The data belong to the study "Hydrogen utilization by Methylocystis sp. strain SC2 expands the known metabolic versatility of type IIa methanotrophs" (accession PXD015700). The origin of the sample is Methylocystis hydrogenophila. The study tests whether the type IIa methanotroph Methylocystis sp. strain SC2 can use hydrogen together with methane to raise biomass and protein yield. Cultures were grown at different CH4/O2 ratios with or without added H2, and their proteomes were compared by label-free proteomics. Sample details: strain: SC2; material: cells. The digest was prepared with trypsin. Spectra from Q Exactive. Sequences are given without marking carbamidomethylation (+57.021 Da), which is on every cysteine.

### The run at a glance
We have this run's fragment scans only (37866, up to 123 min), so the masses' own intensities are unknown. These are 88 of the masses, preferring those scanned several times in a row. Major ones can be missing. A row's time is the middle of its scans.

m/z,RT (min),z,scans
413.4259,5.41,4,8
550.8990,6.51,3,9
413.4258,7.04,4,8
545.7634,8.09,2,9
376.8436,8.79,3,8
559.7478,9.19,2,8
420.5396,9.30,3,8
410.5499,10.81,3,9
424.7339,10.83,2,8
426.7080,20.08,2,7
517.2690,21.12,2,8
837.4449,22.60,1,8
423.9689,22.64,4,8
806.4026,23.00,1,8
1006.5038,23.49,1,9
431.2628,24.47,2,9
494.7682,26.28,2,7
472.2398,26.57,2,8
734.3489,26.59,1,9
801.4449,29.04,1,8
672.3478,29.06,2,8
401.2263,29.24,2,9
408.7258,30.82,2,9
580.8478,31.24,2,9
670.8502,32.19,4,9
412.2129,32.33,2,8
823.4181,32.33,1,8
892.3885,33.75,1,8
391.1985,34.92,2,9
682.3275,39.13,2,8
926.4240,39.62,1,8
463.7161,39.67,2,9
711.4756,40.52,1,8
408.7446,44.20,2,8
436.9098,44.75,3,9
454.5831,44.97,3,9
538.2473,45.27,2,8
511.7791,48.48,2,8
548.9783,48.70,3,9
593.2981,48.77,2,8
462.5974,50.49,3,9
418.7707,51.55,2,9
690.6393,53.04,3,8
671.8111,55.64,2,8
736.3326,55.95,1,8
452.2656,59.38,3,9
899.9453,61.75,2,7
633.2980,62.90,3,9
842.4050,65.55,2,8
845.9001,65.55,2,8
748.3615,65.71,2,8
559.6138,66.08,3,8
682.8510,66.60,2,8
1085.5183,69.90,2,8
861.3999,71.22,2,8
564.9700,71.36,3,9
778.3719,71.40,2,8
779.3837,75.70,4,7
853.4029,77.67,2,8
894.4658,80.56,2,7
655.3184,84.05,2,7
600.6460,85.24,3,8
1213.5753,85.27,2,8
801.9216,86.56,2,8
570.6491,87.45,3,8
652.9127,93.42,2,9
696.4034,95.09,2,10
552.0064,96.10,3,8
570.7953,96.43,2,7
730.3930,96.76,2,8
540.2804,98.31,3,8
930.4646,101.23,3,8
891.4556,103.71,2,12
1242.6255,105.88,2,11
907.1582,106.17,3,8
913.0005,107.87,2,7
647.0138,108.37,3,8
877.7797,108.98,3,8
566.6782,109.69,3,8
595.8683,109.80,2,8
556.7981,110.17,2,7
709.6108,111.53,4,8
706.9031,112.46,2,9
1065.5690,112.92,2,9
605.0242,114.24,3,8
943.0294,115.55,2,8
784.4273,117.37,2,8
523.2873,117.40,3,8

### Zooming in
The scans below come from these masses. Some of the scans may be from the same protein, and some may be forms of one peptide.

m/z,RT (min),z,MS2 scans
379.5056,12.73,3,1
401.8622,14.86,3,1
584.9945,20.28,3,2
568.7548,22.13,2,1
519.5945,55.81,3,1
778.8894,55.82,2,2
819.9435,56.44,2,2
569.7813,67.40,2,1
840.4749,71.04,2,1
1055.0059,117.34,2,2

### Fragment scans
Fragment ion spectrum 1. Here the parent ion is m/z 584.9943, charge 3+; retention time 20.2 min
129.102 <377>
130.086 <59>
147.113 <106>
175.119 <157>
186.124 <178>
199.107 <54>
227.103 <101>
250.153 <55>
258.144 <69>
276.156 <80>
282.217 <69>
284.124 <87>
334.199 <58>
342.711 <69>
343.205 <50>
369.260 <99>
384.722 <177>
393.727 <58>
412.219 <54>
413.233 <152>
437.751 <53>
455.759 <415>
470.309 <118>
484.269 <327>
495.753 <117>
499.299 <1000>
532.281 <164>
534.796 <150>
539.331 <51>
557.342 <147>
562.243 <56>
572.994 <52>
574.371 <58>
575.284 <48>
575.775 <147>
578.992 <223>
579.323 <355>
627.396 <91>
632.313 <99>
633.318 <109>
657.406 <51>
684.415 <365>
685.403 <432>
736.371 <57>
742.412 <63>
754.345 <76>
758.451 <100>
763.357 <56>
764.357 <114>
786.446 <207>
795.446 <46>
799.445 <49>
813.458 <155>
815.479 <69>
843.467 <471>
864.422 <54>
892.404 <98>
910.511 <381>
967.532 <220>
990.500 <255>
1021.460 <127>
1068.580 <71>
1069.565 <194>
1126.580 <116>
Matched peaks: 175.119 is y1, 186.124 is int(GK), 199.107 is int(PE-CO), 227.103 is int(PE), 250.153 is y4++, 284.124 is int(GPE), 334.199 is b6-H2O++, 342.711 is y6++, 343.205 is b6++, 369.260 is b3, 384.722 is b7-H2O++, 393.727 is b7++, 412.219 is int(PEGK), 413.233 is b8-H2O++, 455.759 is y8++, 470.309 is b4, 484.269 is y9++, 499.299 is y4, 534.796 is y10++, 539.331 is b5-H2O, 557.342 is b5, 578.992 is precursor-H2O+++, 579.323 is precursor-NH3+++, 627.396 is y5, 657.406 is a6, 684.415 is y6, 685.403 is b6, 758.451 is a7, 786.446 is b7, 795.446 is y7-H2O, 813.458 is y7, 815.479 is a8, 843.467 is b8, 910.511 is y8, 967.532 is y9, 1068.580 is y10, 1069.565 is b10, 1126.580 is b11
Candidate sequences:
- RLVTSQTGPEGKPVQR | 0.99

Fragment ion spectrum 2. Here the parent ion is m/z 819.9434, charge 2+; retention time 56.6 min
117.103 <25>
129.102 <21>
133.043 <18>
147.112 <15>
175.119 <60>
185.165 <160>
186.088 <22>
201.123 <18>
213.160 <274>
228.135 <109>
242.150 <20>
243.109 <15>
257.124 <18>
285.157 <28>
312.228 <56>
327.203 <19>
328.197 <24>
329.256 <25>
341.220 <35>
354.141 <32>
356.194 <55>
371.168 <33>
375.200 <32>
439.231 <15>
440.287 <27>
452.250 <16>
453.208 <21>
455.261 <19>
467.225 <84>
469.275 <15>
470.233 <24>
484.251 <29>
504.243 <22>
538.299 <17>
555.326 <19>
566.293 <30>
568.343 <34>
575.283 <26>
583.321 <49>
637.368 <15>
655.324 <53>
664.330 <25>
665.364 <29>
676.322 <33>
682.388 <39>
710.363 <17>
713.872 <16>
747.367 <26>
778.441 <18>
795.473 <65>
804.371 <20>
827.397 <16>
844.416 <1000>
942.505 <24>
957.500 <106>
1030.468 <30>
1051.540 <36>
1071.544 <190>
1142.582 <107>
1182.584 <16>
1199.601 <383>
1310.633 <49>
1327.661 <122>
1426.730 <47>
Matched peaks: 175.119 is y1, 185.165 is a2, 186.088 is int(QG), 213.160 is b2, 228.135 is int(VQ), 243.109 is int(GAN), 257.124 is int(QGA), 285.157 is int(VQG), 312.228 is b3, 327.203 is int(VVQ), 356.194 is int(VQGA), 371.168 is int(QGAN), 375.200 is y3, 440.287 is b4, 504.243 is y4, 568.343 is b6, 575.283 is y5, 655.324 is y13-H2O++, 664.330 is y13++, 665.364 is b7-NH3, 676.322 is y6, 682.388 is b7, 713.872 is y14++, 747.367 is y7, 778.441 is b8-NH3, 795.473 is b8, 827.397 is y8-NH3, 844.416 is y8, 957.500 is y9, 1071.544 is y10, 1142.582 is y11, 1182.584 is y12-NH3, 1199.601 is y12, 1310.633 is y13-NH3, 1327.661 is y13, 1426.730 is y14
Candidate sequences:
- LVVQGANIPATAEAER | 0.99

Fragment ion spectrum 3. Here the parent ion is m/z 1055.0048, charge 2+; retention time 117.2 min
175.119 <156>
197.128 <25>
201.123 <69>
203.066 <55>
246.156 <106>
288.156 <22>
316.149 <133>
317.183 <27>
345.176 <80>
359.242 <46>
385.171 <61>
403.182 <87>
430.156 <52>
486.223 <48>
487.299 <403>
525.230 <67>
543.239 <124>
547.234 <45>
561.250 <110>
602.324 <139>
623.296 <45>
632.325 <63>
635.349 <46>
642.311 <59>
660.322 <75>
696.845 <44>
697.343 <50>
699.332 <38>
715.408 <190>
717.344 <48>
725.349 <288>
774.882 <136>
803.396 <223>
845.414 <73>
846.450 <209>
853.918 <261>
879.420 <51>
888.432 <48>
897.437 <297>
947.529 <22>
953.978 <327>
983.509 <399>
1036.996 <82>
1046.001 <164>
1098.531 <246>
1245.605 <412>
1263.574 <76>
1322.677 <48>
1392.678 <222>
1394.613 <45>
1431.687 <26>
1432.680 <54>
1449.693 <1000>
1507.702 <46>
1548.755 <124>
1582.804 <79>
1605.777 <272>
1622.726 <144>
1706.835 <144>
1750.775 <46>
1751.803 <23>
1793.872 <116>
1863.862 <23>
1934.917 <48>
Matched peaks: 175.119 is y1, 201.123 is int(IS), 203.066 is b2, 246.156 is y2, 288.156 is a3, 316.149 is b3, 345.176 is int(STGV), 359.242 is y3, 385.171 is b4-H2O, 403.182 is b4, 486.223 is b5-H2O, 487.299 is y4, 543.239 is b6-H2O, 547.234 is int(FFDH), 561.250 is b6, 602.324 is y5, 623.296 is y10++, 632.325 is a7, 642.311 is b7-H2O, 660.322 is b7, 696.845 is y11++, 697.343 is y11++ isotope, 699.332 is b8-H2O, 715.408 is y6, 717.344 is b8, 725.349 is y12++, 774.882 is y13++, 803.396 is y14++, 845.414 is y15-NH3++, 846.450 is y7, 853.918 is y15++, 888.432 is y16-H2O++, 897.437 is y16++, 953.978 is y17++, 983.509 is y8, 1046.001 is precursor-H2O++, 1098.531 is y9, 1245.605 is y10, 1263.574 is b12, 1392.678 is y11, 1394.613 is b13, 1431.687 is y12-H2O, 1432.680 is y12-NH3, 1449.693 is y12, 1507.702 is b14, 1548.755 is y13, 1605.777 is y14, 1622.726 is b15, 1706.835 is y15, 1750.775 is b16, 1793.872 is y16, 1863.862 is b17, 1934.917 is b18
Candidate sequences:
- SDISTGVGFFDHMLDQIAR | 0.99

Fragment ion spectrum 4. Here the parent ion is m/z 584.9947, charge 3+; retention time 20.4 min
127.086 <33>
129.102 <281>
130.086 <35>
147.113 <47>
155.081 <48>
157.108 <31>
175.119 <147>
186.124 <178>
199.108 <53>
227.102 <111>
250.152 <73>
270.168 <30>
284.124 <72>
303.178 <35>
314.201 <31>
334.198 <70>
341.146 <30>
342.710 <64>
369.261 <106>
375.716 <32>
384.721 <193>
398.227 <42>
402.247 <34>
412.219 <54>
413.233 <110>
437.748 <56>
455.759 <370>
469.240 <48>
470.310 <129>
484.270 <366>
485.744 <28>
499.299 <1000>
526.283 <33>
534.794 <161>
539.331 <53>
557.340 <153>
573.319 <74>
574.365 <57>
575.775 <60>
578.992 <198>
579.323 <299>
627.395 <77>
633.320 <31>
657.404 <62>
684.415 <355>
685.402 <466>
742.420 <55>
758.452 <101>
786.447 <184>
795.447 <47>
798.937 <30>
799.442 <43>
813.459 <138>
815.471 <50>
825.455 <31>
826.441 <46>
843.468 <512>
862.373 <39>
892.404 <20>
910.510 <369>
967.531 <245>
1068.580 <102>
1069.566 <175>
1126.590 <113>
The same precursor as scan 1 and at about the same time. Recurring here: scan 1's y6++, y7, y8, y8++, y9, y9++, y10 and y10++.
Matched peaks: 127.086 is b2-NH3++, 155.081 is int(GP), 157.108 is y1-H2O, 175.119 is y1, 186.124 is int(GK), 199.108 is int(PE-CO), 227.102 is int(PE), 250.152 is y4++, 270.168 is b5-H2O++, 284.124 is int(GPE), 303.178 is y2, 314.201 is y5++, 334.198 is b6-H2O++, 341.146 is int(GPEG), 342.710 is y6++, 369.261 is b3, 384.721 is b7-H2O++, 398.227 is y7-H2O++, 402.247 is y3, 412.219 is int(PEGK), 413.233 is b8-H2O++, 455.759 is y8++, 470.310 is b4, 484.270 is y9++, 499.299 is y4, 526.283 is b10-H2O++, 534.794 is y10++, 539.331 is b5-H2O, 557.340 is b5, 578.992 is precursor-H2O+++, 579.323 is precursor-NH3+++, 627.395 is y5, 657.404 is a6, 684.415 is y6, 685.402 is b6, 758.452 is a7, 786.447 is b7, 795.447 is y7-H2O, 798.937 is y15++, 799.442 is y15++ isotope, 813.459 is y7, 815.471 is a8, 825.455 is b8-H2O, 826.441 is b8-NH3, 843.468 is b8, 910.510 is y8, 967.531 is y9, 1068.580 is y10, 1069.566 is b10, 1126.590 is b11
Candidate sequences:
- RLVTSQTGPEGKPVQR | 0.99

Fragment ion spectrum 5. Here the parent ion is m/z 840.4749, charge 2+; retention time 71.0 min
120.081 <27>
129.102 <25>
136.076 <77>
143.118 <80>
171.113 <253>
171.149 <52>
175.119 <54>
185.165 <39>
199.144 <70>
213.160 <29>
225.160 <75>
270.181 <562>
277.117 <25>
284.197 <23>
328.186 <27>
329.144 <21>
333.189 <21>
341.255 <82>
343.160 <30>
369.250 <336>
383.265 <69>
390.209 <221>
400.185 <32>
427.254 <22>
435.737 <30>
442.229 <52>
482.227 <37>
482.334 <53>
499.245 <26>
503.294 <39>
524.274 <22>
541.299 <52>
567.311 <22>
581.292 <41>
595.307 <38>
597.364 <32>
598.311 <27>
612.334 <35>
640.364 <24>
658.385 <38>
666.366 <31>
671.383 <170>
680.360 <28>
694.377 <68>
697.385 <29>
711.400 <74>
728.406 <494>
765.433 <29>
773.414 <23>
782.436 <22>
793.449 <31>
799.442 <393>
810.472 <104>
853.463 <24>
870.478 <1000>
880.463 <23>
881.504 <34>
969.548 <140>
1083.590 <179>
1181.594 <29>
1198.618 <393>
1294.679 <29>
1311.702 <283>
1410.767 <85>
Matched peaks: 143.118 is a2, 171.113 is b2, 171.149 is int(VV-CO), 175.119 is y1, 185.165 is int(VI-CO), 199.144 is int(VV), 213.160 is int(VI), 270.181 is b3, 328.186 is int(VID), 329.144 is int(DNV), 333.189 is y3, 341.255 is a4, 343.160 is int(IDN), 369.250 is b4, 390.209 is y4, 400.185 is int(DNVA), 427.254 is int(VVID), 442.229 is int(VIDN), 482.334 is b5, 503.294 is y5, 597.364 is b6, 671.383 is y7, 694.377 is b7-NH3, 711.400 is b7, 728.406 is y8, 793.449 is b8-NH3, 799.442 is y9, 810.472 is b8, 870.478 is y10, 881.504 is b9, 969.548 is y11, 1083.590 is y12, 1181.594 is y13-NH3, 1198.618 is y13, 1294.679 is y14-NH3, 1311.702 is y14, 1410.767 is y15
Candidate sequences:
- AVVVIDNVAAGPAIGGTR | 0.99

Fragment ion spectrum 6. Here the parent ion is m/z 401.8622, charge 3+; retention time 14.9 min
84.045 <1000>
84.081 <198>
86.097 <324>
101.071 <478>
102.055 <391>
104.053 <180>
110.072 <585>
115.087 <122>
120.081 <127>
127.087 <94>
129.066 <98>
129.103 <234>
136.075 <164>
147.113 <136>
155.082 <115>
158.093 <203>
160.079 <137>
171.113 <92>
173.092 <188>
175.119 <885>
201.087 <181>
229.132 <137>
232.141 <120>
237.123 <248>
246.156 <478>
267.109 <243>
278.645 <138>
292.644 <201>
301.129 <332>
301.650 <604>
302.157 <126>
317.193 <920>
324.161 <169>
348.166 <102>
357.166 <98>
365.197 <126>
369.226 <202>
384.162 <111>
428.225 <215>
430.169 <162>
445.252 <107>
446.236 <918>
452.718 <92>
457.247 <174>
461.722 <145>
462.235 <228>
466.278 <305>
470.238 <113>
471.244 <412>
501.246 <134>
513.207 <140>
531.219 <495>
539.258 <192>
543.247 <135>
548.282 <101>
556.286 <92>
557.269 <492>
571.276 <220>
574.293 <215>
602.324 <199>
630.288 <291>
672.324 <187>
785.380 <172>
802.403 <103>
Matched peaks: 84.045 is imm. E-H2O, 101.071 is imm. Q, 102.055 is imm. E, 110.072 is imm. H, 136.075 is imm. Y, 158.093 is y1-NH3, 173.092 is int(Q[Deamidated]A-CO), 175.119 is y1, 201.087 is int(Q[Deamidated]A), 229.132 is y2-NH3, 237.123 is a2, 246.156 is y2, 267.109 is int(HE), 301.129 is int(YH), 317.193 is y3, 428.225 is y4-H2O, 430.169 is int(YHE), 446.236 is y4, 461.722 is y8-NH3++, 470.238 is y8++, 513.207 is b4-H2O, 531.219 is b4, 557.269 is y5-NH3, 574.293 is y5, 630.288 is b5, 785.380 is y7-NH3, 802.403 is y7
Candidate sequences:
- TYHEVQQ[Deamidated]AAR | 0.85
- TYHEVQ[Deamidated]QAAR | 0.10

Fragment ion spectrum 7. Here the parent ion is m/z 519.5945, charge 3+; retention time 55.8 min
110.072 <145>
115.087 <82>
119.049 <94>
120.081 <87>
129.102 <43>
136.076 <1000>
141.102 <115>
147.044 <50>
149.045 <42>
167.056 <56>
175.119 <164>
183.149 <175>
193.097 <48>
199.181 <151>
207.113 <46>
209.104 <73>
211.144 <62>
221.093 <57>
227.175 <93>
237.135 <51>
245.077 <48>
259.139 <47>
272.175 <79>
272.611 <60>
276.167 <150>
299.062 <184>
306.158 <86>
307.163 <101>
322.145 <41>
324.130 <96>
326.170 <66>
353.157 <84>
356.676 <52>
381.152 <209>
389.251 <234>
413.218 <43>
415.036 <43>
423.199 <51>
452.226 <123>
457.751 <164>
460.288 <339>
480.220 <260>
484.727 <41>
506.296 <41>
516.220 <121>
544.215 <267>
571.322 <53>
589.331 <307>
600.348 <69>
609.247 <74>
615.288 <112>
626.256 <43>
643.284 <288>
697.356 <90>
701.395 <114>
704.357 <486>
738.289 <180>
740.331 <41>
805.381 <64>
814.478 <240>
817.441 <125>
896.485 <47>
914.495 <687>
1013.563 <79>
Matched peaks: 110.072 is imm. H, 136.076 is imm. Y, 175.119 is y1, 183.149 is int(PL-CO), 193.097 is a2, 209.104 is int(AH), 211.144 is int(PL), 221.093 is b2, 237.135 is int(HV), 245.077 is int(DE), 259.139 is y2-NH3, 272.611 is b5++, 276.167 is y2, 322.145 is b6++, 324.130 is int(DAH), 326.170 is int(PLD), 381.152 is int(GDAH), 389.251 is y3, 423.199 is int(DAHV), 457.751 is y8++, 460.288 is y4, 484.727 is b9++, 516.220 is a5, 544.215 is b5, 571.322 is y5-H2O, 589.331 is y5, 615.288 is a6, 643.284 is b6, 697.356 is y13++, 704.357 is y6, 740.331 is b7, 817.441 is y7, 896.485 is y8-H2O, 914.495 is y8, 1013.563 is y9
Candidate sequences:
- YGDAHVPLDEALTR | 0.99

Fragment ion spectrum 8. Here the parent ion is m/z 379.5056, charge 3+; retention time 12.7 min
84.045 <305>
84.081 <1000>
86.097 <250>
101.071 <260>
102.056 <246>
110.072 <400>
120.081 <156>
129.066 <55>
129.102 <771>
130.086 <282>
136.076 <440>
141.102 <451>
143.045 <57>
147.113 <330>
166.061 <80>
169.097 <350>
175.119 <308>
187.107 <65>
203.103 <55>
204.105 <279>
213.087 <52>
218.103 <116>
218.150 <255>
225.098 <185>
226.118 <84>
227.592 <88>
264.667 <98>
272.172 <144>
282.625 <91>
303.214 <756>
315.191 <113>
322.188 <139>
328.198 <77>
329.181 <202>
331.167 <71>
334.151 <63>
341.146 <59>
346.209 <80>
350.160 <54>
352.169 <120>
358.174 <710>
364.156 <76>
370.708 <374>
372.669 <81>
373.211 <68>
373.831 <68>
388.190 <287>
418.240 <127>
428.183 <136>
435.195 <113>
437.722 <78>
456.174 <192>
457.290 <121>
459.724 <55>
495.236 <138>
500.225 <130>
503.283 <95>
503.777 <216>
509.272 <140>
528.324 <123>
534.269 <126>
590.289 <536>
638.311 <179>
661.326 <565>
Matched peaks: 84.045 is imm. E-H2O, 84.081 is imm. K-NH3, 101.071 is imm. Q, 102.056 is imm. E, 110.072 is imm. H, 129.102 is y1-H2O, 130.086 is y1-NH3, 136.076 is imm. Y, 147.113 is y1, 218.150 is y2, 328.198 is y3-H2O, 329.181 is y3-NH3, 346.209 is y3, 358.174 is precursor-CH4SO+++, 373.831 is precursor-NH3+++, 388.190 is y6++, 435.195 is b4-CH4SO, 437.722 is y7++, 495.236 is y8++, 509.272 is y4, 638.311 is y5
Candidate sequences:
- M[Oxidation]DVHEYQAK | 0.99

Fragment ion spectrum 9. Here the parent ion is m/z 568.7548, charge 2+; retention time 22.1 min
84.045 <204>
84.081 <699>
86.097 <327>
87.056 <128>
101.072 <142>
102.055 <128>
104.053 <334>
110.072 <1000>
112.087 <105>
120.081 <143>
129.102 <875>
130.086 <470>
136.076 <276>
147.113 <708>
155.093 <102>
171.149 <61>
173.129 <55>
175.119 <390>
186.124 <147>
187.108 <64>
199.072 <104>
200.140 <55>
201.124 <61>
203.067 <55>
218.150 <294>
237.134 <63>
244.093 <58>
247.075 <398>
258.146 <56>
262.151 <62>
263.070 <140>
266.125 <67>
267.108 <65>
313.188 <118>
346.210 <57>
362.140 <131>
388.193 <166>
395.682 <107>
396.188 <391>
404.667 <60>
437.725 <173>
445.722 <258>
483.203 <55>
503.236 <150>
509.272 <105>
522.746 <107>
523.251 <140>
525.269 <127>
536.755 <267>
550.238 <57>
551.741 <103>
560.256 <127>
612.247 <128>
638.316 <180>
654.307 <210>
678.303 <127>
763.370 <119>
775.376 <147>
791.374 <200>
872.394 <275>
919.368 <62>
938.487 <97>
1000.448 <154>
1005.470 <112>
The same neutral mass as scan 8, at another charge, but 9 min later. Shared peaks include that scan's y1, y2, y3, y4, y5, y6++ and y7++.
Matched peaks: 84.045 is imm. E-H2O, 84.081 is imm. K-NH3, 101.072 is imm. Q, 102.055 is imm. E, 104.053 is imm. M, 110.072 is imm. H, 129.102 is y1-H2O, 130.086 is y1-NH3, 136.076 is imm. Y, 147.113 is y1, 199.072 is b2-CH4SO, 200.140 is y2-H2O, 201.124 is y2-NH3, 218.150 is y2, 263.070 is b2, 346.210 is y3, 362.140 is b3, 388.193 is y6++, 437.725 is y7++, 509.272 is y4, 536.755 is precursor-CH4SO++, 638.316 is y5, 775.376 is y6, 919.368 is b7
Candidate sequences:
- M[Oxidation]DVHEYQAK | 0.90
- MDVH[Oxidation]EYQAK | 0.05

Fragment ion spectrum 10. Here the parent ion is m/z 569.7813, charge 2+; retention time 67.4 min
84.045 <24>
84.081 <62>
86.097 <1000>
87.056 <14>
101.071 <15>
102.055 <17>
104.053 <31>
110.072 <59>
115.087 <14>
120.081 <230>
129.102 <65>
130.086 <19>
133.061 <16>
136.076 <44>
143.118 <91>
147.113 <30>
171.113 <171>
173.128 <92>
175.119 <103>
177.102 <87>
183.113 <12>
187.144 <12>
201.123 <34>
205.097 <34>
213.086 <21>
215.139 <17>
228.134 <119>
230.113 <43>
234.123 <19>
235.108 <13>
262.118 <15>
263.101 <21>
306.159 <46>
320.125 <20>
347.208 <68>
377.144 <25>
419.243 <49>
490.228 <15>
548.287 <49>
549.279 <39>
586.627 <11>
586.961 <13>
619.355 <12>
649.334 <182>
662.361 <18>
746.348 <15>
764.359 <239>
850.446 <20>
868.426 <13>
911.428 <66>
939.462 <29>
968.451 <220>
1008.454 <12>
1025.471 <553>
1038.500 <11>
Matched peaks: 84.045 is imm. E-H2O, 86.097 is imm. L/I, 102.055 is imm. E, 104.053 is imm. M, 120.081 is imm. F, 143.118 is a2, 171.113 is b2, 175.119 is y1, 177.102 is int(GF-CO), 205.097 is int(GF), 228.134 is b3, 235.108 is int(FD-CO), 262.118 is int(GGF), 263.101 is int(FD), 306.159 is y2, 320.125 is int(GFD), 377.144 is int(GGFD), 419.243 is y3, 490.228 is b5, 548.287 is y4, 649.334 is y5, 746.348 is y6-H2O, 764.359 is y6, 911.428 is y7, 968.451 is y8, 1008.454 is y9-NH3, 1025.471 is y9
Candidate sequences:
- IGGFDTELMR | 0.99

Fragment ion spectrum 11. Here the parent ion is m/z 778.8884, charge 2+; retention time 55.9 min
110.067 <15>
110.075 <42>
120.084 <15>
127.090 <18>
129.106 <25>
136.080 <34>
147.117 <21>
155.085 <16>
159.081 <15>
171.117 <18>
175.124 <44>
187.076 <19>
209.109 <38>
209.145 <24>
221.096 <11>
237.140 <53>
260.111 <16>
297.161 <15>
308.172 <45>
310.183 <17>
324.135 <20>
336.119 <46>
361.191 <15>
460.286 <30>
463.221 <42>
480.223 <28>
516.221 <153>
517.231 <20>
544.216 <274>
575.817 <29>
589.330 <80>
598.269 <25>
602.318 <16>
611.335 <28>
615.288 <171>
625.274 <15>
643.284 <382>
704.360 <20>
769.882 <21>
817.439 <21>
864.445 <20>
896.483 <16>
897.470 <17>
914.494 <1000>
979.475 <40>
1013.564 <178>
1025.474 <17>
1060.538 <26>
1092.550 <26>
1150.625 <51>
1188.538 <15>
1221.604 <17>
The same neutral mass as scan 7, at another charge and at about the same time. Recurring here: that scan's b5, b6, y4, y5, y6, y7, y8 and y9.
Matched peaks: 308.172 is int(AHV), 336.119 is b3, 460.286 is y4, 516.221 is a5, 544.216 is b5, 575.817 is y10++, 589.330 is y5, 611.335 is y11++, 615.288 is a6, 625.274 is b6-H2O, 643.284 is b6, 704.360 is y6, 769.882 is precursor-H2O++, 817.439 is y7, 896.483 is y8-H2O, 897.470 is y8-NH3, 914.494 is y8, 1013.564 is y9, 1150.625 is y10
Candidate sequences:
- YGDAHVPLDEALTR | 0.99

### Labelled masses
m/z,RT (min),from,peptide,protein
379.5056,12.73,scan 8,M[Oxidation]DVHEYQAK,sucC
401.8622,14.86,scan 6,TYHEVQQ[Deamidated]AAR (site uncertain),sucC
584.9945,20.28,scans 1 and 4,RLVTSQTGPEGKPVQR,sucC
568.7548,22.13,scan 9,M[Oxidation]DVHEYQAK (site uncertain),sucC
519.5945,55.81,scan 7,YGDAHVPLDEALTR,hisB
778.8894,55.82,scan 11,YGDAHVPLDEALTR,hisB
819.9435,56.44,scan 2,LVVQGANIPATAEAER,Glutamate dehydrogenase (A0A3G8M5K5)
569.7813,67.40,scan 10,IGGFDTELMR,hisB
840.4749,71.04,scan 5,AVVVIDNVAAGPAIGGTR,Glutamate dehydrogenase (A0A3G8M5K5)
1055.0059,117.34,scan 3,SDISTGVGFFDHMLDQIAR,hisB

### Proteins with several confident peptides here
- Scans 1, 4, 6, 8 and 9: 3 peptides of Succinate--CoA ligase [ADP-forming] subunit beta (sucC, A0ABX6EIR5, Methylocystis rosea). These scans cover residues 1-9, 65-74 and 80-95 of its 390 residues.
- Scans 2 and 5: 2 peptides of Glutamate dehydrogenase (EHO51_11165, A0A3G8M5K5, Methylocystis rosea). These scans cover residues 33-50 and 275-290 of its 373 residues.
- Scans 3, 7, 10 and 11: 3 peptides of Imidazoleglycerol-phosphate dehydratase (hisB, A0ABX6EJQ3, Methylocystis rosea). These scans cover residues 27-45, 91-104 and 126-135 of its 198 residues.